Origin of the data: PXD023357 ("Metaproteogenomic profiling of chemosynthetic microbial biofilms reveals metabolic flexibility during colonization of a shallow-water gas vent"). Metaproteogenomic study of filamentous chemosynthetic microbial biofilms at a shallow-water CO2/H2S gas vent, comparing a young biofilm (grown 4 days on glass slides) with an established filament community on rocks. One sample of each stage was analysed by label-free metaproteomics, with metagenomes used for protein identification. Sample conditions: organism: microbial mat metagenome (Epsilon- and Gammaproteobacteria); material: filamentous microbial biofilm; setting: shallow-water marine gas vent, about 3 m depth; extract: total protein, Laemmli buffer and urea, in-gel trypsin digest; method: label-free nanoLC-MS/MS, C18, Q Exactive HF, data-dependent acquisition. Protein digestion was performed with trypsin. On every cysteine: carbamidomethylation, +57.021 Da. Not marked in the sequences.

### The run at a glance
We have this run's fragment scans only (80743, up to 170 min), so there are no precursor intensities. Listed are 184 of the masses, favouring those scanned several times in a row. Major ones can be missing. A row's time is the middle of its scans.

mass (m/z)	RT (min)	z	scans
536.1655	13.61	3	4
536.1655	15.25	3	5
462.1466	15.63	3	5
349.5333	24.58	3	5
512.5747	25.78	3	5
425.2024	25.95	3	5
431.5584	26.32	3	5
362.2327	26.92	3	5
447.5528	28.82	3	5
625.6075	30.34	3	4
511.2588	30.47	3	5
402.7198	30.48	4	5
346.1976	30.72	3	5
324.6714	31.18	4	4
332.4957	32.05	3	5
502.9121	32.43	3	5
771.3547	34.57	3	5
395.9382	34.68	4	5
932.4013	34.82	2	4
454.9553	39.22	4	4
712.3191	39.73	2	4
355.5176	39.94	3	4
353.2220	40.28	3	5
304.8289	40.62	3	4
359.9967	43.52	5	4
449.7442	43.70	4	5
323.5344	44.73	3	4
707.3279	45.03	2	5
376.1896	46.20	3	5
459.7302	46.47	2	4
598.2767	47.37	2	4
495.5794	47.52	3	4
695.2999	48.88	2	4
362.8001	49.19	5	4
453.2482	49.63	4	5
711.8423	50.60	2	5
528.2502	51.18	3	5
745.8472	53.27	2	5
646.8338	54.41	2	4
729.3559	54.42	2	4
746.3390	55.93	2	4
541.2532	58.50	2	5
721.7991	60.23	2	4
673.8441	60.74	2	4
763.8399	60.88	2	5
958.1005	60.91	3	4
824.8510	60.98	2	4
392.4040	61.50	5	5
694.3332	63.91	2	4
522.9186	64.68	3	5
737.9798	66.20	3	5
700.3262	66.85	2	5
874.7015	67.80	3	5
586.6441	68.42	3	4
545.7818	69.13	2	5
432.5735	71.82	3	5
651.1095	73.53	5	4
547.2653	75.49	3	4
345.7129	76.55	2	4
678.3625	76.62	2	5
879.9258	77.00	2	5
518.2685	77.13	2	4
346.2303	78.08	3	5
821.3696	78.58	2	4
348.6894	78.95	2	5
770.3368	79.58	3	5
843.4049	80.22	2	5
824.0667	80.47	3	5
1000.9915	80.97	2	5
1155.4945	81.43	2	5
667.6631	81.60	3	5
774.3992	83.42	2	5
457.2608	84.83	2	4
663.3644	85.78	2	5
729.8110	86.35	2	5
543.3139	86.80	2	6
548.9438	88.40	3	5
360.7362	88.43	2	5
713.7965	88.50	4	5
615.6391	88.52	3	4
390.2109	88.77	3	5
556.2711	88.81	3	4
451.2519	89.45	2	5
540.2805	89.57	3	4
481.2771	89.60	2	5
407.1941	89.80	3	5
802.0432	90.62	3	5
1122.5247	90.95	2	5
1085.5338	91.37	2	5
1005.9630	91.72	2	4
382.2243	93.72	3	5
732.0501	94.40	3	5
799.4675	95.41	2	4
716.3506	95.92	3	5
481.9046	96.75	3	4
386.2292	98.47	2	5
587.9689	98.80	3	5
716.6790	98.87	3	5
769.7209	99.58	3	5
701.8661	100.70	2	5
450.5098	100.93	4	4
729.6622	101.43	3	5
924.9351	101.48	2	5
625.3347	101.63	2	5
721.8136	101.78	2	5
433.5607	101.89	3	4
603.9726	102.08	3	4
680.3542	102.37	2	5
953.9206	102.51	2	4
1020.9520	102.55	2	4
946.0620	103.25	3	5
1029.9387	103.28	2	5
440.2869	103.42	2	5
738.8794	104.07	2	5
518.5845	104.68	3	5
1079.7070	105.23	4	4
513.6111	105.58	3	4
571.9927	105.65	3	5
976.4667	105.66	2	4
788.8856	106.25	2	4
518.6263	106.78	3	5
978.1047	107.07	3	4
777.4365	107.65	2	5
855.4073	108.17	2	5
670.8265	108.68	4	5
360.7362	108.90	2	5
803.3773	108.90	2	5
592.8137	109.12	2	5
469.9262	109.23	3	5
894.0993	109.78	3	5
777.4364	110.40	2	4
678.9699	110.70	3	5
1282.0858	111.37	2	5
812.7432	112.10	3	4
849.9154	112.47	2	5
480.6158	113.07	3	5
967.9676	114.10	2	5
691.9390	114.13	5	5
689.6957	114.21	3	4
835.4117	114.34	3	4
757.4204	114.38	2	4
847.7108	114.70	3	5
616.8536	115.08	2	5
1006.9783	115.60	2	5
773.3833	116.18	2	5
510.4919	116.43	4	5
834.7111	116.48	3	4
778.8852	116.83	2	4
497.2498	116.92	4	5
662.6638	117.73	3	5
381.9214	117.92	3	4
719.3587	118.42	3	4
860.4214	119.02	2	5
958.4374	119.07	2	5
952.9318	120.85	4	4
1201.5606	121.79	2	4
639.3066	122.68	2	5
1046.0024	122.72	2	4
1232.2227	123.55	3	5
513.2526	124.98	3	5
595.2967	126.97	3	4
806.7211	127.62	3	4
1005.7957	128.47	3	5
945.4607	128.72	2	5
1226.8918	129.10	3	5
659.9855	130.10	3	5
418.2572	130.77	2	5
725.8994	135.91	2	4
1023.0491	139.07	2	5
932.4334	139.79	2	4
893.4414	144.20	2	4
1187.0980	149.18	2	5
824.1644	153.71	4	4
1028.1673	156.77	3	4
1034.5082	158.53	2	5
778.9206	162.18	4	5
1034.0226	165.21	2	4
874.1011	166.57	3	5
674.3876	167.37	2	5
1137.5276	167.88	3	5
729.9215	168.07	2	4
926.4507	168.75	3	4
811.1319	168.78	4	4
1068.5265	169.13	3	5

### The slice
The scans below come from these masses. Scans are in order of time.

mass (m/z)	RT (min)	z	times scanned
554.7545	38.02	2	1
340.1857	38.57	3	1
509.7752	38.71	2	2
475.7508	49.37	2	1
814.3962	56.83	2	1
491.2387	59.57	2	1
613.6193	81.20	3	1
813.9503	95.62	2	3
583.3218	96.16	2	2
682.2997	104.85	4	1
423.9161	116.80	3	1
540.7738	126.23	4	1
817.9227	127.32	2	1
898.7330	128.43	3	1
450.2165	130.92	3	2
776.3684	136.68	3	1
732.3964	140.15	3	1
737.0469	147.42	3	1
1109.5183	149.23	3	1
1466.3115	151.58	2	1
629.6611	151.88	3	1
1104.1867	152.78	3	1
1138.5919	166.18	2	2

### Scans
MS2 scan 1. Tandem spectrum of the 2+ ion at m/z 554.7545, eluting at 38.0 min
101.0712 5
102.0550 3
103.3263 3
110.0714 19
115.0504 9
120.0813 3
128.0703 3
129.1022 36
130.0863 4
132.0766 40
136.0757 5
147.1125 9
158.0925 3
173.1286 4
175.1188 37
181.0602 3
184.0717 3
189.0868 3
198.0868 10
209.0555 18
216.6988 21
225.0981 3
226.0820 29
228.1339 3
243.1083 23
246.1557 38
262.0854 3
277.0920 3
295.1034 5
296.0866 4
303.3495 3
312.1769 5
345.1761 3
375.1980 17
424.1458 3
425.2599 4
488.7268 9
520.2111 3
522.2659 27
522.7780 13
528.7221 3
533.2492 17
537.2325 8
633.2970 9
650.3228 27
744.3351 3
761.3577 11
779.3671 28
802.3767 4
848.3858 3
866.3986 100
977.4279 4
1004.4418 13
Top hit: NQSEQFEAR
Estimated confidence: secure, 99%
Ion assignments:
101.0712 5 imm(Q)
102.0550 3 imm(E)
103.3263 3 unknown
110.0714 19 unknown
115.0504 9 unknown
120.0813 3 imm(F)
128.0703 3 unknown
129.1022 36 unknown
130.0863 4 unknown
132.0766 40 unknown
136.0757 5 unknown
147.1125 9 unknown
158.0925 3 y1-NH3
173.1286 4 unknown
175.1188 37 y1
181.0602 3 unknown
184.0717 3 unknown
189.0868 3 unknown
198.0868 10 unknown
209.0555 18 unknown
216.6988 21 unknown
225.0981 3 b2-H2O
226.0820 29 b2-NH3
228.1339 3 unknown
243.1083 23 b2
246.1557 38 y2
262.0854 3 unknown
277.0920 3 unknown
295.1034 5 unknown
296.0866 4 unknown
303.3495 3 unknown
312.1769 5 unknown
345.1761 3 unknown
375.1980 17 y3
424.1458 3 unknown
425.2599 4 unknown
488.7268 9 y8-H2O²⁺
520.2111 3 unknown
522.2659 27 y4
522.7780 13 unknown
528.7221 3 unknown
533.2492 17 unknown
537.2325 8 unknown
633.2970 9 y5-NH3
650.3228 27 y5
744.3351 3 unknown
761.3577 11 y6-H2O
779.3671 28 y6
802.3767 4 unknown
848.3858 3 y7-H2O
866.3986 100 y7
977.4279 4 y8-NH3
1004.4418 13 unknown

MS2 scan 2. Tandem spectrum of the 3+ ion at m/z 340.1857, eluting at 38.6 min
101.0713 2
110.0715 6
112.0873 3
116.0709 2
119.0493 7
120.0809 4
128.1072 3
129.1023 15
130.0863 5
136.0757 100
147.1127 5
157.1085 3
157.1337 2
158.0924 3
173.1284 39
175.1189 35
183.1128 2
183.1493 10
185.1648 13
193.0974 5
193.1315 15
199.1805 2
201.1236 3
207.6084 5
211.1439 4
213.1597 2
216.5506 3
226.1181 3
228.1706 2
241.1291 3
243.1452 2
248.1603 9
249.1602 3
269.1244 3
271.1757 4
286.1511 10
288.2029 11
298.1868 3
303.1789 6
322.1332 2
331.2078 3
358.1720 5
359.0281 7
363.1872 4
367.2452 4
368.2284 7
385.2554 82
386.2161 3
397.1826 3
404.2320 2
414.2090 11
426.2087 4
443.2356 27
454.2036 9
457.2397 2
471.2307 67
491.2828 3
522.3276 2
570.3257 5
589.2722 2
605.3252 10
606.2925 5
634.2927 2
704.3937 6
Top hit: REQGYPIR
Estimated confidence: secure, 99%
Ion assignments:
101.0713 2 imm(Q)
110.0715 6 unknown
112.0873 3 imm(R-NH3)
116.0709 2 unknown
119.0493 7 unknown
120.0809 4 unknown
128.1072 3 unknown
129.1023 15 unknown
130.0863 5 unknown
136.0757 100 imm(Y)
147.1127 5 unknown
157.1085 3 y1-H2O
157.1337 2 unknown
158.0924 3 y1-NH3
173.1284 39 unknown
175.1189 35 y1
183.1128 2 unknown
183.1493 10 internal PI-CO
185.1648 13 unknown
193.0974 5 unknown
193.1315 15 y3²⁺
199.1805 2 unknown
201.1236 3 unknown
207.6084 5 b3²⁺
211.1439 4 internal PI
213.1597 2 unknown
216.5506 3 unknown
226.1181 3 unknown
228.1706 2 unknown
241.1291 3 unknown
243.1452 2 unknown
248.1603 9 unknown
249.1602 3 unknown
269.1244 3 b2-NH3
271.1757 4 y2-NH3
286.1511 10 b2
288.2029 11 y2
298.1868 3 unknown
303.1789 6 unknown
322.1332 2 unknown
331.2078 3 unknown
358.1720 5 unknown
359.0281 7 unknown
363.1872 4 unknown
367.2452 4 y3-H2O
368.2284 7 y3-NH3
385.2554 82 y3
386.2161 3 a3
397.1826 3 b3-NH3
404.2320 2 unknown
414.2090 11 b3
426.2087 4 unknown
443.2356 27 a4
454.2036 9 b4-NH3
457.2397 2 unknown
471.2307 67 b4
491.2828 3 unknown
522.3276 2 unknown
570.3257 5 unknown
589.2722 2 unknown
605.3252 10 unknown
606.2925 5 unknown
634.2927 2 b5
704.3937 6 unknown

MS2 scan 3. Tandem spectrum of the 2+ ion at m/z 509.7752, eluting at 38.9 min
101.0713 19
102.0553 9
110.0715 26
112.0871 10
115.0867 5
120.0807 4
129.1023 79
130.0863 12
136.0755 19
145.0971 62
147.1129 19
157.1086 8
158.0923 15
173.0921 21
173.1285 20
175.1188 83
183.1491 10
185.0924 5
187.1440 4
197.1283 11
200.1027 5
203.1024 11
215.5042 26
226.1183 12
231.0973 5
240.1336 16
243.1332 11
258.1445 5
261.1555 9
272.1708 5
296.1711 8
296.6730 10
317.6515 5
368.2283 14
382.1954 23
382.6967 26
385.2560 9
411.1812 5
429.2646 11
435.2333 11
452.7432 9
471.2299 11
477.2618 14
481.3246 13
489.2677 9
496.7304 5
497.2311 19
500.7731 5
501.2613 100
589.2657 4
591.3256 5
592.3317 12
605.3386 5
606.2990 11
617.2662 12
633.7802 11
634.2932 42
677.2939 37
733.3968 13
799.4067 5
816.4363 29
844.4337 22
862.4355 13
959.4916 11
Same neutral mass as scan 2, in a different charge state and at about the same time. The peaks in common include that scan's b4, b5, y1 and y3.
Top hit: REQGYPIR
Estimated confidence: secure, 99%
Ion assignments:
101.0713 19 imm(Q)
102.0553 9 imm(E)
110.0715 26 unknown
112.0871 10 imm(R-NH3)
115.0867 5 unknown
120.0807 4 unknown
129.1023 79 unknown
130.0863 12 unknown
136.0755 19 imm(Y)
145.0971 62 unknown
147.1129 19 unknown
157.1086 8 y1-H2O
158.0923 15 y1-NH3
173.0921 21 unknown
173.1285 20 unknown
175.1188 83 y1
183.1491 10 unknown
185.0924 5 unknown
187.1440 4 unknown
197.1283 11 unknown
200.1027 5 unknown
203.1024 11 unknown
215.5042 26 unknown
226.1183 12 unknown
231.0973 5 unknown
240.1336 16 unknown
243.1332 11 unknown
258.1445 5 unknown
261.1555 9 unknown
272.1708 5 unknown
296.1711 8 unknown
296.6730 10 unknown
317.6515 5 b5²⁺
368.2283 14 y3-NH3
382.1954 23 unknown
382.6967 26 unknown
385.2560 9 y3
411.1812 5 unknown
429.2646 11 unknown
435.2333 11 unknown
452.7432 9 unknown
471.2299 11 b4
477.2618 14 unknown
481.3246 13 unknown
489.2677 9 unknown
496.7304 5 unknown
497.2311 19 unknown
500.7731 5 p-H2O²⁺
501.2613 100 p-NH3²⁺
589.2657 4 unknown
591.3256 5 unknown
592.3317 12 unknown
605.3386 5 y5
606.2990 11 a5
617.2662 12 b5-NH3
633.7802 11 unknown
634.2932 42 b5
677.2939 37 unknown
733.3968 13 y6
799.4067 5 unknown
816.4363 29 a7
844.4337 22 b7
862.4355 13 y7
959.4916 11 unknown

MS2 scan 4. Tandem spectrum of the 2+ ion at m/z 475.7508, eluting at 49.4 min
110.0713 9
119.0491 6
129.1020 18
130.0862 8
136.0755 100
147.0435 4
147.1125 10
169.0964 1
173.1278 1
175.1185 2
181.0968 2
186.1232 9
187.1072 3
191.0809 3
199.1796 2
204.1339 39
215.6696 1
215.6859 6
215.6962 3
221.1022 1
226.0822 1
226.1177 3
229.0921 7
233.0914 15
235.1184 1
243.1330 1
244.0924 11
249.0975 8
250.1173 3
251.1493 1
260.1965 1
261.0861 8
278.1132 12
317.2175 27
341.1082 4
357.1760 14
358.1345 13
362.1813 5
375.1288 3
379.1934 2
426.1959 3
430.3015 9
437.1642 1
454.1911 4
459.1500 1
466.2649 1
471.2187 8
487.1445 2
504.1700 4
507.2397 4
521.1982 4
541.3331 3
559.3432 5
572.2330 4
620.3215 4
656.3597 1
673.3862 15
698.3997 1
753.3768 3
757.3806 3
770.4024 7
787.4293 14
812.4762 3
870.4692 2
Top hit: YNNEIIGK
Estimated confidence: secure, 99%
Ion assignments:
110.0713 9 unknown
119.0491 6 unknown
129.1020 18 y1-H2O
130.0862 8 y1-NH3
136.0755 100 imm(Y)
147.0435 4 unknown
147.1125 10 y1
169.0964 1 unknown
173.1278 1 unknown
175.1185 2 unknown
181.0968 2 unknown
186.1232 9 y2-H2O
187.1072 3 y2-NH3
191.0809 3 unknown
199.1796 2 unknown
204.1339 39 y2
215.6696 1 unknown
215.6859 6 unknown
215.6962 3 unknown
221.1022 1 unknown
226.0822 1 internal NE-H2O
226.1177 3 unknown
229.0921 7 internal NN
233.0914 15 unknown
235.1184 1 unknown
243.1330 1 internal EI
244.0924 11 internal NE
249.0975 8 unknown
250.1173 3 a2
251.1493 1 unknown
260.1965 1 unknown
261.0861 8 b2-NH3
278.1132 12 b2
317.2175 27 y3
341.1082 4 unknown
357.1760 14 internal NEI
358.1345 13 internal NNE
362.1813 5 unknown
375.1288 3 b3-NH3
379.1934 2 unknown
426.1959 3 unknown
430.3015 9 y4
437.1642 1 unknown
454.1911 4 unknown
459.1500 1 unknown
466.2649 1 unknown
471.2187 8 internal NNEI
487.1445 2 unknown
504.1700 4 b4-NH3
507.2397 4 unknown
521.1982 4 b4
541.3331 3 y5-H2O
559.3432 5 y5
572.2330 4 unknown
620.3215 4 unknown
656.3597 1 y6-NH3
673.3862 15 y6
698.3997 1 unknown
753.3768 3 unknown
757.3806 3 unknown
770.4024 7 y7-NH3
787.4293 14 y7
812.4762 3 unknown
870.4692 2 unknown

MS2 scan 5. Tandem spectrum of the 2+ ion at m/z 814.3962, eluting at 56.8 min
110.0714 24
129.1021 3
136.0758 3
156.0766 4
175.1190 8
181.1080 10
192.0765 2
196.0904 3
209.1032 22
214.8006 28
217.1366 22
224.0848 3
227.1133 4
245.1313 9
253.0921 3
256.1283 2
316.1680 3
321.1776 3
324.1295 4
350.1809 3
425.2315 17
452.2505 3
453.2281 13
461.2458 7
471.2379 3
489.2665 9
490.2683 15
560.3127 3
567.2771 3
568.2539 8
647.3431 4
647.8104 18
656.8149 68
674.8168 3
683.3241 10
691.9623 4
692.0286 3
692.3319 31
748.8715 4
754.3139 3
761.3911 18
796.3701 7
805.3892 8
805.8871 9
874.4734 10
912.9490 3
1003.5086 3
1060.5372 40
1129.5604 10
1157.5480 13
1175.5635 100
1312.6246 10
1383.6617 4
Top hit: MIAHN[Deamidated]GEINSVTANR
Estimated confidence: secure, 99%
Ion assignments:
110.0714 24 imm(H)
129.1021 3 unknown
136.0758 3 unknown
156.0766 4 unknown
175.1190 8 y1
181.1080 10 internal AH-CO
192.0765 2 unknown
196.0904 3 unknown
209.1032 22 internal AH
214.8006 28 unknown
217.1366 22 a2
224.0848 3 unknown
227.1133 4 unknown
245.1313 9 b2
253.0921 3 internal HN[Deamidated]
256.1283 2 unknown
316.1680 3 b3
321.1776 3 unknown
324.1295 4 internal AHN[Deamidated]
350.1809 3 unknown
425.2315 17 a4
452.2505 3 unknown
453.2281 13 b4
461.2458 7 y4
471.2379 3 unknown
489.2665 9 unknown
490.2683 15 unknown
560.3127 3 y5
567.2771 3 unknown
568.2539 8 b5
647.3431 4 y6
647.8104 18 y12-H2O²⁺
656.8149 68 y12²⁺
674.8168 3 unknown
683.3241 10 y13-H2O²⁺
691.9623 4 unknown
692.0286 3 unknown
692.3319 31 y13²⁺
748.8715 4 y14²⁺
754.3139 3 b7
761.3911 18 y7
796.3701 7 unknown
805.3892 8 p-H2O²⁺
805.8871 9 p-NH3²⁺
874.4734 10 y8
912.9490 3 unknown
1003.5086 3 y9
1060.5372 40 y10
1129.5604 10 unknown
1157.5480 13 y11-H2O
1175.5635 100 y11
1312.6246 10 y12
1383.6617 4 y13

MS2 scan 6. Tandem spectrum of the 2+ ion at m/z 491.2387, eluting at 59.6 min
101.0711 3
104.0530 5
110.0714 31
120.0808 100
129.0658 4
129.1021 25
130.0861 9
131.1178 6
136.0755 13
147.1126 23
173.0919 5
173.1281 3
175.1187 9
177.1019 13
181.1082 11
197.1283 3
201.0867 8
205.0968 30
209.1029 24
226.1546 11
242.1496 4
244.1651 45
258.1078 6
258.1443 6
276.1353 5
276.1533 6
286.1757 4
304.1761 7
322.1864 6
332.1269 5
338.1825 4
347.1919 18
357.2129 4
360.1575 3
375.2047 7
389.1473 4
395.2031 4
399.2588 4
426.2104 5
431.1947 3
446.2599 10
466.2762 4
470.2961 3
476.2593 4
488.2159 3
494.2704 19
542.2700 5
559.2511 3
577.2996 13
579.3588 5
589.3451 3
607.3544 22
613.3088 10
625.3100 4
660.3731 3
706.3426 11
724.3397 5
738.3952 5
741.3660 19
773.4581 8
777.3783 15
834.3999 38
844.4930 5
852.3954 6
Top hit: no peptide assigned

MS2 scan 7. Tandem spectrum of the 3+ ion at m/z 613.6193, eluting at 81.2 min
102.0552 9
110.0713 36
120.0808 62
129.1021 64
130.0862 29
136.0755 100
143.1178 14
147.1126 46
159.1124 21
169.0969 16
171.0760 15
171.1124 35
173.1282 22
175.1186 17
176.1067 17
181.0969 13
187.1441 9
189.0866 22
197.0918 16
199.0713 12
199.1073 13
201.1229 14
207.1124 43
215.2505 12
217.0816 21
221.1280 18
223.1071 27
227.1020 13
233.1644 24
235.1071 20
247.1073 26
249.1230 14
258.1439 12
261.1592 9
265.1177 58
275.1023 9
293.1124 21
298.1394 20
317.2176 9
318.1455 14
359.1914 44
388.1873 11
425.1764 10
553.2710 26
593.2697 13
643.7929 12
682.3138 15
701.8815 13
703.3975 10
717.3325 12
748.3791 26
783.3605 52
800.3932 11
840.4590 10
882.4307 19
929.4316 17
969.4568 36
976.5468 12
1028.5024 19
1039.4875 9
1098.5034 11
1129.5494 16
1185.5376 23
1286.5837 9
Top hit: EYIFTSESVTEGHPDK
Estimated confidence: secure, 99%
Ion assignments:
102.0552 9 a1
110.0713 36 imm(H)
120.0808 62 imm(F)
129.1021 64 y1-H2O
130.0862 29 y1-NH3
136.0755 100 imm(Y)
143.1178 14 unknown
147.1126 46 y1
159.1124 21 unknown
169.0969 16 unknown
171.0760 15 internal TS-H2O
171.1124 35 unknown
173.1282 22 internal VT-CO
175.1186 17 unknown
176.1067 17 unknown
181.0969 13 unknown
187.1441 9 unknown
189.0866 22 internal TS
197.0918 16 unknown
199.0713 12 internal SE-H2O
199.1073 13 unknown
201.1229 14 internal VT
207.1124 43 unknown
215.2505 12 unknown
217.0816 21 internal SE
221.1280 18 internal FT-CO
223.1071 27 unknown
227.1020 13 unknown
233.1644 24 internal IF-CO
235.1071 20 unknown
247.1073 26 unknown
249.1230 14 internal FT
258.1439 12 unknown
261.1592 9 internal IF
265.1177 58 a2
275.1023 9 b2-H2O
293.1124 21 b2
298.1394 20 unknown
317.2176 9 unknown
318.1455 14 unknown
359.1914 44 y3
388.1873 11 b3-H2O
425.1764 10 internal TEGH
553.2710 26 b4
593.2697 13 y11²⁺
643.7929 12 y12²⁺
682.3138 15 y6
701.8815 13 unknown
703.3975 10 unknown
717.3325 12 y13²⁺
748.3791 26 unknown
783.3605 52 y7
800.3932 11 unknown
840.4590 10 unknown
882.4307 19 y8
929.4316 17 unknown
969.4568 36 y9
976.5468 12 unknown
1028.5024 19 unknown
1039.4875 9 unknown
1098.5034 11 y10
1129.5494 16 unknown
1185.5376 23 y11
1286.5837 9 b11

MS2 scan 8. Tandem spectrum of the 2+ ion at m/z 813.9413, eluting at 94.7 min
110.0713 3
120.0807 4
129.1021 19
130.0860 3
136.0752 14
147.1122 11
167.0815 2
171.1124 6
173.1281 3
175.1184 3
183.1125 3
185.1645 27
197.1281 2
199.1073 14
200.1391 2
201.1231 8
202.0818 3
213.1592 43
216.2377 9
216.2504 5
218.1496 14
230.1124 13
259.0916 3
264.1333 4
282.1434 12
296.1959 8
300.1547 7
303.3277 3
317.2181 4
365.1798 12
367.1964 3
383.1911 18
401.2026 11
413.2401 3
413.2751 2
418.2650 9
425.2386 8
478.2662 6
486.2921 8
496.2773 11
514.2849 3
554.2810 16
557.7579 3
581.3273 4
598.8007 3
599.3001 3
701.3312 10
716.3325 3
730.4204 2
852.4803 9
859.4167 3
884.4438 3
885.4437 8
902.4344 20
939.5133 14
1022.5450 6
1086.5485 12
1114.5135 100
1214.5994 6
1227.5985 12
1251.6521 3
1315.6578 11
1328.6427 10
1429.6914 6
Top hit: VLVTQM[Oxidation]SGTLYTVAK
Estimated confidence: secure, 99%
Ion assignments:
110.0713 3 unknown
120.0807 4 unknown
129.1021 19 y1-H2O
130.0860 3 y1-NH3
136.0752 14 imm(Y)
147.1122 11 y1
167.0815 2 unknown
171.1124 6 unknown
173.1281 3 unknown
175.1184 3 unknown
183.1125 3 unknown
185.1645 27 a2
197.1281 2 unknown
199.1073 14 unknown
200.1391 2 y2-H2O
201.1231 8 y2-NH3
202.0818 3 unknown
213.1592 43 b2
216.2377 9 unknown
216.2504 5 unknown
218.1496 14 y2
230.1124 13 unknown
259.0916 3 unknown
264.1333 4 unknown
282.1434 12 unknown
296.1959 8 unknown
300.1547 7 unknown
303.3277 3 unknown
317.2181 4 y3
365.1798 12 unknown
367.1964 3 unknown
383.1911 18 unknown
401.2026 11 unknown
413.2401 3 unknown
413.2751 2 b4
418.2650 9 y4
425.2386 8 unknown
478.2662 6 unknown
486.2921 8 unknown
496.2773 11 unknown
514.2849 3 unknown
554.2810 16 unknown
557.7579 3 unknown
581.3273 4 y5
598.8007 3 y11-H2O²⁺
599.3001 3 y11-H2O²⁺+i
701.3312 10 unknown
716.3325 3 unknown
730.4204 2 unknown
852.4803 9 y8
859.4167 3 unknown
884.4438 3 unknown
885.4437 8 unknown
902.4344 20 unknown
939.5133 14 y9
1022.5450 6 y10-CH4SO
1086.5485 12 y10
1114.5135 100 unknown
1214.5994 6 y11
1227.5985 12 unknown
1251.6521 3 y12-CH4SO
1315.6578 11 y12
1328.6427 10 unknown
1429.6914 6 unknown

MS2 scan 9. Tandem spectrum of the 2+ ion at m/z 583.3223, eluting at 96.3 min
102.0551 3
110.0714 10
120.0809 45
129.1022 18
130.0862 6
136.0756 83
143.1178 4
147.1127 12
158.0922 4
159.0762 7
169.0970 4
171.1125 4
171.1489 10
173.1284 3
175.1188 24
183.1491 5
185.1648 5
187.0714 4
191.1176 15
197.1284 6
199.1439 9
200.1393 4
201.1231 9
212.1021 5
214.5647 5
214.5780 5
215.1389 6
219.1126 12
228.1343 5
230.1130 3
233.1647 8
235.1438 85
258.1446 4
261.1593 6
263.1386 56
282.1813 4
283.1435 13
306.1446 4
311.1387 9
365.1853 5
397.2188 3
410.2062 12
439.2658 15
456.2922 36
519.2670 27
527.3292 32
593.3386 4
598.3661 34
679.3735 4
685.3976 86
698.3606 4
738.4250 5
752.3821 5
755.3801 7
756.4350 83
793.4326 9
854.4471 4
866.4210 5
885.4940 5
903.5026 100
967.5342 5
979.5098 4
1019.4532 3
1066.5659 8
Top hit: unidentified

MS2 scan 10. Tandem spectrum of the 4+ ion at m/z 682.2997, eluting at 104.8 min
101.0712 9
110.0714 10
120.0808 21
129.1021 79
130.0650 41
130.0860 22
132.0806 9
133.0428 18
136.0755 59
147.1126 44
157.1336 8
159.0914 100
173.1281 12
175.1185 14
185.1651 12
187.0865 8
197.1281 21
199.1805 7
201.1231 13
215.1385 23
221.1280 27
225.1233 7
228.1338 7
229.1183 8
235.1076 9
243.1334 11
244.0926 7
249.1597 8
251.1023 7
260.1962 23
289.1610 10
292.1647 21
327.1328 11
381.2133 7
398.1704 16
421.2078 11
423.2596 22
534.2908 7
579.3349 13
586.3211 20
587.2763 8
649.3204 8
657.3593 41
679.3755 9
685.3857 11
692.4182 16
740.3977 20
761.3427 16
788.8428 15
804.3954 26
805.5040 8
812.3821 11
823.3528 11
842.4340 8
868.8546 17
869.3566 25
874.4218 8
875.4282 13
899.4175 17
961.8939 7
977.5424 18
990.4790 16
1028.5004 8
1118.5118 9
Top hit: YKELVEEHPM[Oxidation]CSGCWM[Oxidation]AYYIK
Estimated confidence: secure, 99%
Ion assignments:
101.0712 9 unknown
110.0714 10 imm(H)
120.0808 21 unknown
129.1021 79 y1-H2O
130.0650 41 unknown
130.0860 22 y1-NH3
132.0806 9 unknown
133.0428 18 imm(C(cam))
136.0755 59 imm(Y)
147.1126 44 y1
157.1336 8 unknown
159.0914 100 imm(W)
173.1281 12 unknown
175.1185 14 unknown
185.1651 12 unknown
187.0865 8 unknown
197.1281 21 unknown
199.1805 7 unknown
201.1231 13 internal VE-CO
215.1385 23 internal EL-CO
221.1280 27 unknown
225.1233 7 internal EL-H2O
228.1338 7 unknown
229.1183 8 internal VE
235.1076 9 internal AY
243.1334 11 internal EL
244.0926 7 unknown
249.1597 8 unknown
251.1023 7 unknown
260.1962 23 y2
289.1610 10 unknown
292.1647 21 b2
327.1328 11 internal YY
381.2133 7 unknown
398.1704 16 internal AYY
421.2078 11 b3
423.2596 22 y3
534.2908 7 b4
579.3349 13 unknown
586.3211 20 y4
587.2763 8 unknown
649.3204 8 unknown
657.3593 41 y5
679.3755 9 unknown
685.3857 11 unknown
692.4182 16 unknown
740.3977 20 y6-CH4SO
761.3427 16 unknown
788.8428 15 b13²⁺
804.3954 26 y6
805.5040 8 unknown
812.3821 11 unknown
823.3528 11 unknown
842.4340 8 unknown
868.8546 17 b14²⁺
869.3566 25 b14²⁺+i
874.4218 8 b7-NH3
875.4282 13 unknown
899.4175 17 unknown
961.8939 7 b15²⁺
977.5424 18 unknown
990.4790 16 y7
1028.5004 8 b8
1118.5118 9 unknown

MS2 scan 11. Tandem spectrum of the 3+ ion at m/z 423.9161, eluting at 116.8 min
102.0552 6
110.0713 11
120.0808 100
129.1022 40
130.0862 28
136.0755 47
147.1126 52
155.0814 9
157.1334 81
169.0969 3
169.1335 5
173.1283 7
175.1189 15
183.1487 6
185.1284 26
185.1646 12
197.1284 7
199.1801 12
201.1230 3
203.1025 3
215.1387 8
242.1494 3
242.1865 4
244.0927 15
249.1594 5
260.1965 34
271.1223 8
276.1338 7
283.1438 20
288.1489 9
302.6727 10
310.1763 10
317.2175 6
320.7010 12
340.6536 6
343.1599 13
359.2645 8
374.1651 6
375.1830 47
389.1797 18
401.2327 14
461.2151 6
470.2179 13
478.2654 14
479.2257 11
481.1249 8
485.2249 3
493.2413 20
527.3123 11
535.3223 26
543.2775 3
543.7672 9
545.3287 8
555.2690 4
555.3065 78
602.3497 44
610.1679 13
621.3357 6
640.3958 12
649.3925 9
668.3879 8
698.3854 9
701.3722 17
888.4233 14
Top hit: MRIPGLGGEVLK
Estimated confidence: secure, 99%
Ion assignments:
102.0552 6 imm(E)
110.0713 11 unknown
120.0808 100 unknown
129.1022 40 y1-H2O
130.0862 28 y1-NH3
136.0755 47 unknown
147.1126 52 y1
155.0814 9 unknown
157.1334 81 unknown
169.0969 3 unknown
169.1335 5 unknown
173.1283 7 unknown
175.1189 15 unknown
183.1487 6 unknown
185.1284 26 unknown
185.1646 12 unknown
197.1284 7 unknown
199.1801 12 unknown
201.1230 3 unknown
203.1025 3 unknown
215.1387 8 unknown
242.1494 3 unknown
242.1865 4 y2-H2O
244.0927 15 internal GGE
249.1594 5 unknown
260.1965 34 y2
271.1223 8 b2-NH3
276.1338 7 unknown
283.1438 20 unknown
288.1489 9 b2
302.6727 10 unknown
310.1763 10 unknown
317.2175 6 unknown
320.7010 12 unknown
340.6536 6 unknown
343.1599 13 internal GGEV
359.2645 8 y3
374.1651 6 unknown
375.1830 47 unknown
389.1797 18 unknown
401.2327 14 b3
461.2151 6 unknown
470.2179 13 unknown
478.2654 14 unknown
479.2257 11 unknown
481.1249 8 unknown
485.2249 3 unknown
493.2413 20 unknown
527.3123 11 a5
535.3223 26 unknown
543.2775 3 unknown
543.7672 9 unknown
545.3287 8 y5
555.2690 4 unknown
555.3065 78 b5
602.3497 44 y6
610.1679 13 unknown
621.3357 6 unknown
640.3958 12 a6
649.3925 9 unknown
668.3879 8 b6
698.3854 9 unknown
701.3722 17 unknown
888.4233 14 unknown

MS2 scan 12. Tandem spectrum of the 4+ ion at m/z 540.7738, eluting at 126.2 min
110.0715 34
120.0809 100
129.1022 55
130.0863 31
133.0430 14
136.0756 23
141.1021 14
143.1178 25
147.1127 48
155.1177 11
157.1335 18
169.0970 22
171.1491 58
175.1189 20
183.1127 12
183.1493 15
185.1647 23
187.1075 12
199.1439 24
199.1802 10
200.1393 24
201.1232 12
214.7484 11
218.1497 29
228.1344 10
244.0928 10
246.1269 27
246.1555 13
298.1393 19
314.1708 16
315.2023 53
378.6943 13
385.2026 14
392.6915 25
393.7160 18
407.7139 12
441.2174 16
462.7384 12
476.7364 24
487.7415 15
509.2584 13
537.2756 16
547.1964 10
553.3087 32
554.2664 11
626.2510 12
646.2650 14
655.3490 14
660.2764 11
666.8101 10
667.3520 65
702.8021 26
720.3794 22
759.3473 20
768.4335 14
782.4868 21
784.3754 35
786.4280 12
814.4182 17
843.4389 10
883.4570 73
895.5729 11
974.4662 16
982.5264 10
Top hit: LARPDNFCIVMDHYIPAK
Estimated confidence: secure, 99%
Ion assignments:
110.0715 34 imm(H)
120.0809 100 imm(F)
129.1022 55 y1-H2O
130.0863 31 y1-NH3
133.0430 14 imm(C(cam))
136.0756 23 imm(Y)
141.1021 14 unknown
143.1178 25 unknown
147.1127 48 y1
155.1177 11 unknown
157.1335 18 a2
169.0970 22 unknown
171.1491 58 unknown
175.1189 20 unknown
183.1127 12 unknown
183.1493 15 unknown
185.1647 23 unknown
187.1075 12 unknown
199.1439 24 unknown
199.1802 10 unknown
200.1393 24 y2-H2O
201.1232 12 y2-NH3
214.7484 11 unknown
218.1497 29 y2
228.1344 10 unknown
244.0928 10 unknown
246.1269 27 unknown
246.1555 13 unknown
298.1393 19 unknown
314.1708 16 unknown
315.2023 53 y3
378.6943 13 unknown
385.2026 14 unknown
392.6915 25 unknown
393.7160 18 unknown
407.7139 12 b7²⁺
441.2174 16 unknown
462.7384 12 unknown
476.7364 24 unknown
487.7415 15 y8²⁺
509.2584 13 unknown
537.2756 16 y9²⁺
547.1964 10 internal MDHY
553.3087 32 b5
554.2664 11 unknown
626.2510 12 unknown
646.2650 14 unknown
655.3490 14 unknown
660.2764 11 unknown
666.8101 10 unknown
667.3520 65 b6
702.8021 26 unknown
720.3794 22 unknown
759.3473 20 unknown
768.4335 14 unknown
782.4868 21 unknown
784.3754 35 unknown
786.4280 12 a7
814.4182 17 b7
843.4389 10 y7
883.4570 73 unknown
895.5729 11 unknown
974.4662 16 unknown
982.5264 10 unknown

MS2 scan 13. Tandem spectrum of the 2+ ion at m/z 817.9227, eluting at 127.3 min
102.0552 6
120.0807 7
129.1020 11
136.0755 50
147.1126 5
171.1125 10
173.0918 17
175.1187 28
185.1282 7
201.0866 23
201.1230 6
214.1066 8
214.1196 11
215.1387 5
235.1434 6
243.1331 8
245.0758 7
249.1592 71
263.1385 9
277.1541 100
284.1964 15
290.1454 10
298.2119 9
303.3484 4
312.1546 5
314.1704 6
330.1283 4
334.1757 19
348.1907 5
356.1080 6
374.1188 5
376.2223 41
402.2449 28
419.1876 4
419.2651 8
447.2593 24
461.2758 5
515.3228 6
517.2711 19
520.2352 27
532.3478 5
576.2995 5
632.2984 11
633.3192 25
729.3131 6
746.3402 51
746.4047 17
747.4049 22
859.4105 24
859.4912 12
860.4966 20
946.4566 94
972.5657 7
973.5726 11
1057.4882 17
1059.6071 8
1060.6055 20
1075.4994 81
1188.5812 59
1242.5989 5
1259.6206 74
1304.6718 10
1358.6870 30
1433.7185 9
Top hit: not identified

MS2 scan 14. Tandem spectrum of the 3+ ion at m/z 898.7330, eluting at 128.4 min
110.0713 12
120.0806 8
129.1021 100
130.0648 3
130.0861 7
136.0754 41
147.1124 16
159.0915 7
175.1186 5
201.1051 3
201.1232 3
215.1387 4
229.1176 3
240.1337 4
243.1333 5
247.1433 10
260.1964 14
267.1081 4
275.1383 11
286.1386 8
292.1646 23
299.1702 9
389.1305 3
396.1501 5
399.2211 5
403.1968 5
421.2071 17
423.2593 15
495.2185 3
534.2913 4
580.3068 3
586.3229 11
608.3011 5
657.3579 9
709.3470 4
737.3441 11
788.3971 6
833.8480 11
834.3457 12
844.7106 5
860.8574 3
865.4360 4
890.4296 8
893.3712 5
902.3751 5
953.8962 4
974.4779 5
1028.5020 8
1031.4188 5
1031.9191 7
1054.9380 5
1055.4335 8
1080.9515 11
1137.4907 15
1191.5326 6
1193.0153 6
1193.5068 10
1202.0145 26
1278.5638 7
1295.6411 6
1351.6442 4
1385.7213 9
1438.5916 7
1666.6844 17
Relative to scan 10, the neutral mass is about 31.99 Da lighter. The peaks in common include that scan's b3, b4, b8, y1, y2, y3, y4 and y5.
Top hit: YKELVEEHPMCSGCWMAYYIK
Estimated confidence: secure, 99%
Ion assignments:
110.0713 12 imm(H)
120.0806 8 unknown
129.1021 100 y1-H2O
130.0648 3 unknown
130.0861 7 y1-NH3
136.0754 41 imm(Y)
147.1124 16 y1
159.0915 7 imm(W)
175.1186 5 unknown
201.1051 3 unknown
201.1232 3 internal VE-CO
215.1387 4 internal EL-CO
229.1176 3 internal VE
240.1337 4 unknown
243.1333 5 internal EL
247.1433 10 unknown
260.1964 14 y2
267.1081 4 internal EH
275.1383 11 b2-NH3
286.1386 8 unknown
292.1646 23 b2
299.1702 9 unknown
389.1305 3 internal PMC
396.1501 5 internal EEH
399.2211 5 unknown
403.1968 5 b3-H2O
421.2071 17 b3
423.2593 15 y3
495.2185 3 internal VEEH
534.2913 4 b4
580.3068 3 unknown
586.3229 11 y4
608.3011 5 unknown
657.3579 9 y5
709.3470 4 unknown
737.3441 11 unknown
788.3971 6 y6
833.8480 11 y13²⁺
834.3457 12 y13²⁺+i
844.7106 5 unknown
860.8574 3 b14²⁺
865.4360 4 unknown
890.4296 8 unknown
893.3712 5 y14-H2O²⁺
902.3751 5 y14²⁺
953.8962 4 b15²⁺
974.4779 5 y7
1028.5020 8 b8
1031.4188 5 y16²⁺
1031.9191 7 y16²⁺+i
1054.9380 5 b17²⁺
1055.4335 8 b17²⁺+i
1080.9515 11 y17²⁺
1137.4907 15 y18²⁺
1191.5326 6 y9
1193.0153 6 y19-H2O²⁺
1193.5068 10 y19-NH3²⁺
1202.0145 26 y19²⁺
1278.5638 7 y10
1295.6411 6 unknown
1351.6442 4 unknown
1385.7213 9 unknown
1438.5916 7 y11
1666.6844 17 y13

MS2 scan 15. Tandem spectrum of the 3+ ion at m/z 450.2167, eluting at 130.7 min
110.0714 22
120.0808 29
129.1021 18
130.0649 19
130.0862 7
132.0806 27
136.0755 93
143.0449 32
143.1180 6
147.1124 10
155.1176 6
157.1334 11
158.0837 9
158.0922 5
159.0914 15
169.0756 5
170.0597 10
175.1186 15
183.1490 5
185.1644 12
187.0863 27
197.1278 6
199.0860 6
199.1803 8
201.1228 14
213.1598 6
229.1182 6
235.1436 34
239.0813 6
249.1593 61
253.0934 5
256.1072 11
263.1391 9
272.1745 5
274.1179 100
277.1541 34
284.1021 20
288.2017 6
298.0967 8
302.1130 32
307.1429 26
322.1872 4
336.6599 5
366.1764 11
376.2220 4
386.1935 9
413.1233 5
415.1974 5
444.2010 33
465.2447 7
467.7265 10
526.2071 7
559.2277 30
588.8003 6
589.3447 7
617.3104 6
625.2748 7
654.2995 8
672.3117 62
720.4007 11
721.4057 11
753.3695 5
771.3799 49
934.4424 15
Top hit: DWLYVLDHCK
Estimated confidence: secure, 99%
Ion assignments:
110.0714 22 imm(H)
120.0808 29 unknown
129.1021 18 y1-H2O
130.0649 19 unknown
130.0862 7 y1-NH3
132.0806 27 unknown
136.0755 93 imm(Y)
143.0449 32 unknown
143.1180 6 unknown
147.1124 10 y1
155.1176 6 unknown
157.1334 11 unknown
158.0837 9 unknown
158.0922 5 unknown
159.0914 15 imm(W)
169.0756 5 unknown
170.0597 10 unknown
175.1186 15 unknown
183.1490 5 unknown
185.1644 12 internal VL-CO
187.0863 27 unknown
197.1278 6 unknown
199.0860 6 unknown
199.1803 8 unknown
201.1228 14 internal LD-CO
213.1598 6 internal VL
229.1182 6 internal LD
235.1436 34 internal YV-CO
239.0813 6 unknown
249.1593 61 internal LY-CO
253.0934 5 internal DH
256.1072 11 unknown
263.1391 9 internal YV
272.1745 5 unknown
274.1179 100 a2
277.1541 34 internal LY
284.1021 20 b2-H2O
288.2017 6 unknown
298.0967 8 internal HC
302.1130 32 b2
307.1429 26 y2
322.1872 4 unknown
336.6599 5 y5²⁺
366.1764 11 internal LDH
376.2220 4 internal LYV
386.1935 9 y6²⁺
413.1233 5 internal DHC
415.1974 5 b3
444.2010 33 y3
465.2447 7 internal VLDH
467.7265 10 y7²⁺
526.2071 7 internal LDHC
559.2277 30 y4
588.8003 6 unknown
589.3447 7 unknown
617.3104 6 y9²⁺
625.2748 7 unknown
654.2995 8 y5-H2O
672.3117 62 y5
720.4007 11 unknown
721.4057 11 unknown
753.3695 5 y6-H2O
771.3799 49 y6
934.4424 15 y7

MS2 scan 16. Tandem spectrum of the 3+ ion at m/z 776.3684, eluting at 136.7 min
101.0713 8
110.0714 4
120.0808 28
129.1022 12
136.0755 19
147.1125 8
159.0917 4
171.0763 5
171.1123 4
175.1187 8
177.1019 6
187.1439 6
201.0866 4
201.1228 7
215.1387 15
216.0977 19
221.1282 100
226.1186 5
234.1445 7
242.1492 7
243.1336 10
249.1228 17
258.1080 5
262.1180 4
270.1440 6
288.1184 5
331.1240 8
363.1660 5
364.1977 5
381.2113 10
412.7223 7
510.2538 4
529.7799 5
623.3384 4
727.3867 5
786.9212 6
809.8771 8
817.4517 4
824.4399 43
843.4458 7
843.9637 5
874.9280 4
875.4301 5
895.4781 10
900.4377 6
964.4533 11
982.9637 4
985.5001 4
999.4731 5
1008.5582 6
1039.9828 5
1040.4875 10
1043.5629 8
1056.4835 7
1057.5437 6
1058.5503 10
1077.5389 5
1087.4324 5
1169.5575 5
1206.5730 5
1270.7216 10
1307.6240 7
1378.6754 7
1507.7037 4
Top hit: TFNTDLQEATELGHM[Oxidation]LEFSK
Estimated confidence: secure, 99%
Ion assignments:
101.0713 8 imm(Q)
110.0714 4 imm(H)
120.0808 28 imm(F)
129.1022 12 y1-H2O
136.0755 19 unknown
147.1125 8 y1
159.0917 4 unknown
171.0763 5 unknown
171.1123 4 internal LG
175.1187 8 unknown
177.1019 6 unknown
187.1439 6 unknown
201.0866 4 internal EA
201.1228 7 unknown
215.1387 15 internal EL-CO
216.0977 19 internal NT
221.1282 100 a2
226.1186 5 unknown
234.1445 7 y2
242.1492 7 internal LQ
243.1336 10 internal EL
249.1228 17 b2
258.1080 5 internal QE
262.1180 4 internal FN
270.1440 6 unknown
288.1184 5 unknown
331.1240 8 internal NTD
363.1660 5 b3
364.1977 5 unknown
381.2113 10 y3
412.7223 7 unknown
510.2538 4 y4
529.7799 5 unknown
623.3384 4 y5
727.3867 5 unknown
786.9212 6 unknown
809.8771 8 y14-NH3²⁺
817.4517 4 unknown
824.4399 43 unknown
843.4458 7 unknown
843.9637 5 unknown
874.9280 4 y15²⁺
875.4301 5 y15²⁺+i
895.4781 10 unknown
900.4377 6 unknown
964.4533 11 y8
982.9637 4 y17²⁺
985.5001 4 unknown
999.4731 5 unknown
1008.5582 6 unknown
1039.9828 5 y18²⁺
1040.4875 10 y18²⁺+i
1043.5629 8 unknown
1056.4835 7 unknown
1057.5437 6 unknown
1058.5503 10 unknown
1077.5389 5 y9
1087.4324 5 unknown
1169.5575 5 unknown
1206.5730 5 y10
1270.7216 10 unknown
1307.6240 7 y11
1378.6754 7 y12
1507.7037 4 y13

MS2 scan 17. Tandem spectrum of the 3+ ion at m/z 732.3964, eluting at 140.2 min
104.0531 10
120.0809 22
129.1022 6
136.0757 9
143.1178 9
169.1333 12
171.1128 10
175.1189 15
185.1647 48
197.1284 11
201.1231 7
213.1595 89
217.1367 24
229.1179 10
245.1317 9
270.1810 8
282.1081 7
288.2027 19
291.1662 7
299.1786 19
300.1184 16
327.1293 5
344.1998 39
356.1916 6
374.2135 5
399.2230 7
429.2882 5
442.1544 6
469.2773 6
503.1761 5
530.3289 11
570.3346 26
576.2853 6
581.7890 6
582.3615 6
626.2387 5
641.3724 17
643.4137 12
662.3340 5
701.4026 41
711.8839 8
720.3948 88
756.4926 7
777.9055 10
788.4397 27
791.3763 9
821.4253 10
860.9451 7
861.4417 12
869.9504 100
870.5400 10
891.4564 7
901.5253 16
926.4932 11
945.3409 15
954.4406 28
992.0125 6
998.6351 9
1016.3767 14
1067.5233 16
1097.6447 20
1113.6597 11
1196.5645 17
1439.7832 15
Top hit: VLMIPSDPNDDKNIILELR
Estimated confidence: secure, 99%
Ion assignments:
104.0531 10 imm(M)
120.0809 22 unknown
129.1022 6 unknown
136.0757 9 unknown
143.1178 9 unknown
169.1333 12 unknown
171.1128 10 unknown
175.1189 15 y1
185.1647 48 a2
197.1284 11 unknown
201.1231 7 unknown
213.1595 89 b2
217.1367 24 internal LM-CO
229.1179 10 unknown
245.1317 9 internal LM
270.1810 8 unknown
282.1081 7 internal PSD-H2O
288.2027 19 y2
291.1662 7 unknown
299.1786 19 unknown
300.1184 16 internal PSD
327.1293 5 internal DPN
344.1998 39 b3
356.1916 6 unknown
374.2135 5 unknown
399.2230 7 unknown
429.2882 5 unknown
442.1544 6 internal DPND
469.2773 6 unknown
503.1761 5 unknown
530.3289 11 y4
570.3346 26 unknown
576.2853 6 unknown
581.7890 6 unknown
582.3615 6 unknown
626.2387 5 internal PSDPND
641.3724 17 b6
643.4137 12 y5
662.3340 5 unknown
701.4026 41 unknown
711.8839 8 y12-NH3²⁺
720.3948 88 y12²⁺
756.4926 7 y6
777.9055 10 y13²⁺
788.4397 27 unknown
791.3763 9 unknown
821.4253 10 y14²⁺
860.9451 7 y15-H2O²⁺
861.4417 12 y15-NH3²⁺
869.9504 100 y15²⁺
870.5400 10 y7
891.4564 7 unknown
901.5253 16 unknown
926.4932 11 y16²⁺
945.3409 15 unknown
954.4406 28 unknown
992.0125 6 y17²⁺
998.6351 9 y8
1016.3767 14 unknown
1067.5233 16 unknown
1097.6447 20 unknown
1113.6597 11 y9
1196.5645 17 unknown
1439.7832 15 y12

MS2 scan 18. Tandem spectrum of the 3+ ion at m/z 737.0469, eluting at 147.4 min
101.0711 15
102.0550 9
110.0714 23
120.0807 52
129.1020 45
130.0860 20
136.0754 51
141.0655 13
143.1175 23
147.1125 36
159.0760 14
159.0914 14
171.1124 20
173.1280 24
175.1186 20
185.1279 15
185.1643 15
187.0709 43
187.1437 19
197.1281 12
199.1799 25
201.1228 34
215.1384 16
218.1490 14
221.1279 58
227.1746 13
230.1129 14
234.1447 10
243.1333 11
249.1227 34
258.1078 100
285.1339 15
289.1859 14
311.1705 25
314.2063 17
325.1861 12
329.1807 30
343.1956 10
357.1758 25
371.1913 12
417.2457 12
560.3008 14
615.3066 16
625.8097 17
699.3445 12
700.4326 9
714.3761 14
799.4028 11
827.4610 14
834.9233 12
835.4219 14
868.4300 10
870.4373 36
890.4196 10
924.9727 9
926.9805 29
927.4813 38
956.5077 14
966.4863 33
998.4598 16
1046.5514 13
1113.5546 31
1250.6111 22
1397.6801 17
Top hit: ADAVLAASIFHFAEYSLGQAK
Estimated confidence: uncertain, 50%
Next best: ADAVLAASIFHFAEYSIGQAK - uncertain, 50%
Ion assignments (first sequence):
101.0711 15 imm(Q)
102.0550 9 imm(E)
110.0714 23 imm(H)
120.0807 52 imm(F)
129.1020 45 y1-H2O
130.0860 20 y1-NH3
136.0754 51 imm(Y)
141.0655 13 unknown
143.1175 23 internal AV-CO
147.1125 36 y1
159.0760 14 a2
159.0914 14 unknown
171.1124 20 internal AV
173.1280 24 unknown
175.1186 20 unknown
185.1279 15 internal LA
185.1643 15 unknown
187.0709 43 b2
187.1437 19 unknown
197.1281 12 unknown
199.1799 25 unknown
201.1228 34 y2-NH3
215.1384 16 unknown
218.1490 14 y2
221.1279 58 unknown
227.1746 13 unknown
230.1129 14 a3
234.1447 10 unknown
243.1333 11 unknown
249.1227 34 unknown
258.1078 100 b3
285.1339 15 internal FH
289.1859 14 unknown
311.1705 25 unknown
314.2063 17 unknown
325.1861 12 unknown
329.1807 30 y3-NH3
343.1956 10 internal LAAS
357.1758 25 b4
371.1913 12 unknown
417.2457 12 unknown
560.3008 14 unknown
615.3066 16 unknown
625.8097 17 y11²⁺
699.3445 12 y12²⁺
700.4326 9 unknown
714.3761 14 unknown
799.4028 11 y14²⁺
827.4610 14 unknown
834.9233 12 y15²⁺
835.4219 14 y15²⁺+i
868.4300 10 unknown
870.4373 36 y16²⁺
890.4196 10 unknown
924.9727 9 unknown
926.9805 29 y17²⁺
927.4813 38 y17²⁺+i
956.5077 14 unknown
966.4863 33 y9
998.4598 16 unknown
1046.5514 13 unknown
1113.5546 31 y10
1250.6111 22 y11
1397.6801 17 y12

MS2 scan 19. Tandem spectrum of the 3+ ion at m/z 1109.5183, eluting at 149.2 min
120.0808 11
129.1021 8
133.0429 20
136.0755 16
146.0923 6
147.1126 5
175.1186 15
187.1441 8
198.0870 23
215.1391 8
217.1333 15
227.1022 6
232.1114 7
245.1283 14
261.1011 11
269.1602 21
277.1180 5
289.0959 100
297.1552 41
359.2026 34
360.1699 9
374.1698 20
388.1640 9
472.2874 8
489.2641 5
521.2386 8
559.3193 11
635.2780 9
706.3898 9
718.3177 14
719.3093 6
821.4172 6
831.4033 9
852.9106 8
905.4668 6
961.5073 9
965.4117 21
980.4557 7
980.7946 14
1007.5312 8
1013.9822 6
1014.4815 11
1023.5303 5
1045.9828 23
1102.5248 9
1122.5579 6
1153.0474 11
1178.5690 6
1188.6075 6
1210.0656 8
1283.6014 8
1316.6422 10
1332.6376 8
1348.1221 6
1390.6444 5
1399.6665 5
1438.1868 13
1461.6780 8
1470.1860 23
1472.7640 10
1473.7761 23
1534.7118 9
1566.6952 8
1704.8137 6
Top hit: AGCVPFEFNTIGVDDGIAM[Oxidation]GHDGMLFSLPSR
Estimated confidence: secure, 98%
Ion assignments:
120.0808 11 imm(F)
129.1021 8 unknown
133.0429 20 imm(C(cam))
136.0755 16 unknown
146.0923 6 unknown
147.1126 5 unknown
175.1186 15 y1
187.1441 8 internal TI-CO
198.0870 23 unknown
215.1391 8 internal TI
217.1333 15 internal PF-CO
227.1022 6 unknown
232.1114 7 unknown
245.1283 14 internal PF
261.1011 11 a3
269.1602 21 unknown
277.1180 5 internal FE
289.0959 100 b3
297.1552 41 unknown
359.2026 34 y3
360.1699 9 a4
374.1698 20 internal PFE
388.1640 9 b4
472.2874 8 y4
489.2641 5 unknown
521.2386 8 internal PFEF
559.3193 11 y5
635.2780 9 internal PFEFN
706.3898 9 y6
718.3177 14 unknown
719.3093 6 unknown
821.4172 6 unknown
831.4033 9 unknown
852.9106 8 y16²⁺
905.4668 6 unknown
961.5073 9 unknown
965.4117 21 unknown
980.4557 7 unknown
980.7946 14 unknown
1007.5312 8 y9
1013.9822 6 y20-CH4SO²⁺
1014.4815 11 y20-CH4SO²⁺+i
1023.5303 5 unknown
1045.9828 23 y20²⁺
1102.5248 9 y21²⁺
1122.5579 6 y10
1153.0474 11 y22²⁺
1178.5690 6 unknown
1188.6075 6 unknown
1210.0656 8 y23²⁺
1283.6014 8 y24²⁺
1316.6422 10 y12
1332.6376 8 unknown
1348.1221 6 y25²⁺
1390.6444 5 unknown
1399.6665 5 y13-CH4SO
1438.1868 13 y27-CH4SO²⁺
1461.6780 8 y27-NH3²⁺
1470.1860 23 y27²⁺
1472.7640 10 unknown
1473.7761 23 unknown
1534.7118 9 y14
1566.6952 8 unknown
1704.8137 6 y16

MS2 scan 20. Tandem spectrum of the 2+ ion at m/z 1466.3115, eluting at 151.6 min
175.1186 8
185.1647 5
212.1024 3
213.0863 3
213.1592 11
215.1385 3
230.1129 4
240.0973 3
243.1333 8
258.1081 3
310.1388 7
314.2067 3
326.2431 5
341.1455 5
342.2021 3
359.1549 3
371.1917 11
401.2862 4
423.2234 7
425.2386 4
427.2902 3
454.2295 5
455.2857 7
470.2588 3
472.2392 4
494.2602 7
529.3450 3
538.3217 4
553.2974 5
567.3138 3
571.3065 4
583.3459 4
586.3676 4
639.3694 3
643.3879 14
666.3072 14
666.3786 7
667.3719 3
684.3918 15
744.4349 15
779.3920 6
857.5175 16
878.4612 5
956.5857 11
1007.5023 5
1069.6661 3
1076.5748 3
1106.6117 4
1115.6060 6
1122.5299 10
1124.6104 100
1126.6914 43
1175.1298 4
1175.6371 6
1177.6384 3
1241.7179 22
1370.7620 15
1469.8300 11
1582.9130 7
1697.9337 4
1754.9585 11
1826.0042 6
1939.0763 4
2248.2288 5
Top hit: LVLEQTPPDLAGDIVEN[Deamidated]GIVLTGGGALIR
Estimated confidence: secure, 99%
Ion assignments:
175.1186 8 y1
185.1647 5 a2
212.1024 3 internal QT-H2O
213.0863 3 internal PD
213.1592 11 b2
215.1385 3 internal LT
230.1129 4 internal QT
240.0973 3 internal EQ-H2O
243.1333 8 internal LE
258.1081 3 internal EQ
310.1388 7 internal PPD
314.2067 3 internal VLT
326.2431 5 b3
341.1455 5 internal EQT-H2O
342.2021 3 internal VLE
359.1549 3 internal EQT
371.1917 11 internal LEQ
401.2862 4 y3
423.2234 7 internal PPDL
425.2386 4 unknown
427.2902 3 a4
454.2295 5 internal PDLAG
455.2857 7 b4
470.2588 3 internal VLEQ
472.2392 4 internal LEQT
494.2602 7 internal PPDLA
529.3450 3 y5
538.3217 4 unknown
553.2974 5 unknown
567.3138 3 unknown
571.3065 4 unknown
583.3459 4 b5
586.3676 4 y6
639.3694 3 unknown
643.3879 14 y7
666.3072 14 unknown
666.3786 7 b6-H2O
667.3719 3 unknown
684.3918 15 b6
744.4349 15 y8
779.3920 6 unknown
857.5175 16 y9
878.4612 5 unknown
956.5857 11 y10
1007.5023 5 unknown
1069.6661 3 y11
1076.5748 3 unknown
1106.6117 4 b10
1115.6060 6 y23-H2O²⁺
1122.5299 10 unknown
1124.6104 100 y23²⁺
1126.6914 43 y12
1175.1298 4 y24²⁺
1175.6371 6 y24²⁺+i
1177.6384 3 b11
1241.7179 22 y13
1370.7620 15 y14
1469.8300 11 y15
1582.9130 7 y16
1697.9337 4 y17
1754.9585 11 y18
1826.0042 6 y19
1939.0763 4 y20
2248.2288 5 y23

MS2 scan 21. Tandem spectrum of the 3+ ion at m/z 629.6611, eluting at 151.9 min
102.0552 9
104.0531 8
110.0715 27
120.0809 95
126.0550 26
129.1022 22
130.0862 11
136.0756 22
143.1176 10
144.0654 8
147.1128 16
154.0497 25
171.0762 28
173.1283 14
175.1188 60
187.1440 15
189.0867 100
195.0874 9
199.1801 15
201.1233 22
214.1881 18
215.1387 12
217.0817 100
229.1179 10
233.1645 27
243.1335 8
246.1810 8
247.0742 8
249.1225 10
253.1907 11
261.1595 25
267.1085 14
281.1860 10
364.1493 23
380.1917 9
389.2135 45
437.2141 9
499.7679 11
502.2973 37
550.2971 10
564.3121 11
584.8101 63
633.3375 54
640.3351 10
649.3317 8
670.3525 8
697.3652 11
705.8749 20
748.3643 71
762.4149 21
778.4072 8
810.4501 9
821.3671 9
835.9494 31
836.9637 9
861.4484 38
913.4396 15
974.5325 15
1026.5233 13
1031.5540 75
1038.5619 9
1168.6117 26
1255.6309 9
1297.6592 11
Top hit: SEFLLEHGLIDMIVDR
Estimated confidence: secure, 99%
Ion assignments:
102.0552 9 imm(E)
104.0531 8 imm(M)
110.0715 27 imm(H)
120.0809 95 imm(F)
126.0550 26 unknown
129.1022 22 unknown
130.0862 11 unknown
136.0756 22 unknown
143.1176 10 unknown
144.0654 8 unknown
147.1128 16 unknown
154.0497 25 unknown
171.0762 28 unknown
173.1283 14 unknown
175.1188 60 y1
187.1440 15 unknown
189.0867 100 a2
195.0874 9 internal HG
199.1801 15 unknown
201.1233 22 internal ID-CO
214.1881 18 unknown
215.1387 12 internal LE-CO
217.0817 100 b2
229.1179 10 internal ID
233.1645 27 internal FL-CO
243.1335 8 internal LE
246.1810 8 unknown
247.0742 8 internal DM
249.1225 10 unknown
253.1907 11 unknown
261.1595 25 internal FL
267.1085 14 internal EH
281.1860 10 unknown
364.1493 23 b3
380.1917 9 internal LEH
389.2135 45 y3
437.2141 9 internal LEHG
499.7679 11 unknown
502.2973 37 y4
550.2971 10 unknown
564.3121 11 unknown
584.8101 63 y10²⁺
633.3375 54 y5
640.3351 10 unknown
649.3317 8 y11²⁺
670.3525 8 unknown
697.3652 11 y12-NH3²⁺
705.8749 20 y12²⁺
748.3643 71 y6
762.4149 21 y13²⁺
778.4072 8 unknown
810.4501 9 unknown
821.3671 9 unknown
835.9494 31 y14²⁺
836.9637 9 unknown
861.4484 38 y7
913.4396 15 b8
974.5325 15 y8
1026.5233 13 b9
1031.5540 75 y9
1038.5619 9 unknown
1168.6117 26 y10
1255.6309 9 unknown
1297.6592 11 y11

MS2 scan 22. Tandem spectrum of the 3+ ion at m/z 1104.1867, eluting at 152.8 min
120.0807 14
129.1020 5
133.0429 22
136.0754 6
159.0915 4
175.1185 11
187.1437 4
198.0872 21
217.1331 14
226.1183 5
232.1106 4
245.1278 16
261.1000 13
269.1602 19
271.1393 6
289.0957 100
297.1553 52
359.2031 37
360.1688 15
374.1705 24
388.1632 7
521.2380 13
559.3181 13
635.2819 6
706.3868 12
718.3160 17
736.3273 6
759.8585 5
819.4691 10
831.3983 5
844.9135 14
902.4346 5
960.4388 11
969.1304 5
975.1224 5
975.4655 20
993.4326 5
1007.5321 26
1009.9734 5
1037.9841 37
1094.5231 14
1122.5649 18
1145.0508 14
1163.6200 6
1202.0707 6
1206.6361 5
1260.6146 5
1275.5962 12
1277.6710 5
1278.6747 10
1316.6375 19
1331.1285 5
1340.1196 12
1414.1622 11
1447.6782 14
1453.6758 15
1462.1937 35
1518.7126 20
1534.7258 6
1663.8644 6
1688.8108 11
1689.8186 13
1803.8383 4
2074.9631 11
Compared with scan 19, this peptide measures about 15.99 Da lighter. Shared peaks include scan 19's b4, y1, y3, y5, y6, y9, y10 and y12. Moved by the same mass, divided by the ion's charge: scan 19's y14 to 1518.7126, y16 to 1688.8108, y16²⁺ to 844.9135, y20²⁺ to 1037.9841, y21²⁺ to 1094.5231.
Top hit: AGCVPFEFNTIGVDDGIAMGHDGMLFSLPSR
Estimated confidence: secure, 99%
Ion assignments:
120.0807 14 imm(F)
129.1020 5 unknown
133.0429 22 imm(C(cam))
136.0754 6 unknown
159.0915 4 unknown
175.1185 11 y1
187.1437 4 unknown
198.0872 21 unknown
217.1331 14 internal PF-CO
226.1183 5 unknown
232.1106 4 unknown
245.1278 16 internal PF
261.1000 13 a3
269.1602 19 unknown
271.1393 6 unknown
289.0957 100 b3
297.1553 52 unknown
359.2031 37 y3
360.1688 15 a4
374.1705 24 internal PFE
388.1632 7 b4
521.2380 13 internal PFEF
559.3181 13 y5
635.2819 6 internal PFEFN
706.3868 12 y6
718.3160 17 unknown
736.3273 6 internal PFEFNT
759.8585 5 y14²⁺
819.4691 10 y7
831.3983 5 unknown
844.9135 14 y16²⁺
902.4346 5 y17²⁺
960.4388 11 unknown
969.1304 5 unknown
975.1224 5 unknown
975.4655 20 unknown
993.4326 5 unknown
1007.5321 26 y9
1009.9734 5 unknown
1037.9841 37 y20²⁺
1094.5231 14 y21²⁺
1122.5649 18 y10
1145.0508 14 y22²⁺
1163.6200 6 unknown
1202.0707 6 y23²⁺
1206.6361 5 unknown
1260.6146 5 unknown
1275.5962 12 y24²⁺
1277.6710 5 unknown
1278.6747 10 unknown
1316.6375 19 y12
1331.1285 5 y25-H2O²⁺
1340.1196 12 y25²⁺
1414.1622 11 unknown
1447.6782 14 y13
1453.6758 15 y27-NH3²⁺
1462.1937 35 y27²⁺
1518.7126 20 y14
1534.7258 6 unknown
1663.8644 6 unknown
1688.8108 11 y16
1689.8186 13 y16+i
1803.8383 4 y17
2074.9631 11 y20

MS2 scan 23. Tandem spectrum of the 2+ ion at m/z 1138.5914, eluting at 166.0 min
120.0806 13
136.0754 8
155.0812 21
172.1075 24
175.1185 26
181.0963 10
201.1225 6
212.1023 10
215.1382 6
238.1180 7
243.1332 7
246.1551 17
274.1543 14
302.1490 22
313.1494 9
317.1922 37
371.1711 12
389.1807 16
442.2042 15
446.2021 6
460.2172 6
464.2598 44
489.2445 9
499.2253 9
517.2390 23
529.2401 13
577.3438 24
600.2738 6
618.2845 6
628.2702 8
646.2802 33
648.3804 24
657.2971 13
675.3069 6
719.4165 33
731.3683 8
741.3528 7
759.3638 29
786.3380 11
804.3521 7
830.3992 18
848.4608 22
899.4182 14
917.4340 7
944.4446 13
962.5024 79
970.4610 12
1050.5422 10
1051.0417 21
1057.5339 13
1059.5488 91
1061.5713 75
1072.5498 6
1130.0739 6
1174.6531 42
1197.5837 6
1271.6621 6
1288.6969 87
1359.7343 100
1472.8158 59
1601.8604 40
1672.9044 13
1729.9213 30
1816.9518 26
Top hit: unknown

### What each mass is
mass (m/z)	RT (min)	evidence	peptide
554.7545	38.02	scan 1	NQSEQFEAR
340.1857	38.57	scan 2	REQGYPIR
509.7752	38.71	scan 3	REQGYPIR
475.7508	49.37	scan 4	YNNEIIGK
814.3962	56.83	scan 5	MIAHN[Deamidated]GEINSVTANR
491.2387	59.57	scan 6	not assigned
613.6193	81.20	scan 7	EYIFTSESVTEGHPDK
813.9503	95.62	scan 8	VLVTQM[Oxidation]SGTLYTVAK
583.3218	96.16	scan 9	not assigned
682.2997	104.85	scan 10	YKELVEEHPM[Oxidation]CSGCWM[Oxidation]AYYIK
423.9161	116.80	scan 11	MRIPGLGGEVLK
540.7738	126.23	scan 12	LARPDNFCIVMDHYIPAK
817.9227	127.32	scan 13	not assigned
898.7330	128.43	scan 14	YKELVEEHPMCSGCWMAYYIK
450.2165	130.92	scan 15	DWLYVLDHCK
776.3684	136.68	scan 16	TFNTDLQEATELGHM[Oxidation]LEFSK
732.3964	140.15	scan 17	VLMIPSDPNDDKNIILELR
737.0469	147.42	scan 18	ADAVLAASIFHFAEYSLGQAK (I or L uncertain)
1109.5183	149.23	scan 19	AGCVPFEFNTIGVDDGIAM[Oxidation]GHDGMLFSLPSR
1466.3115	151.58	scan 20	LVLEQTPPDLAGDIVEN[Deamidated]GIVLTGGGALIR
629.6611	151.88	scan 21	SEFLLEHGLIDMIVDR
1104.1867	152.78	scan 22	AGCVPFEFNTIGVDDGIAMGHDGMLFSLPSR
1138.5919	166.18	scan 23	not assigned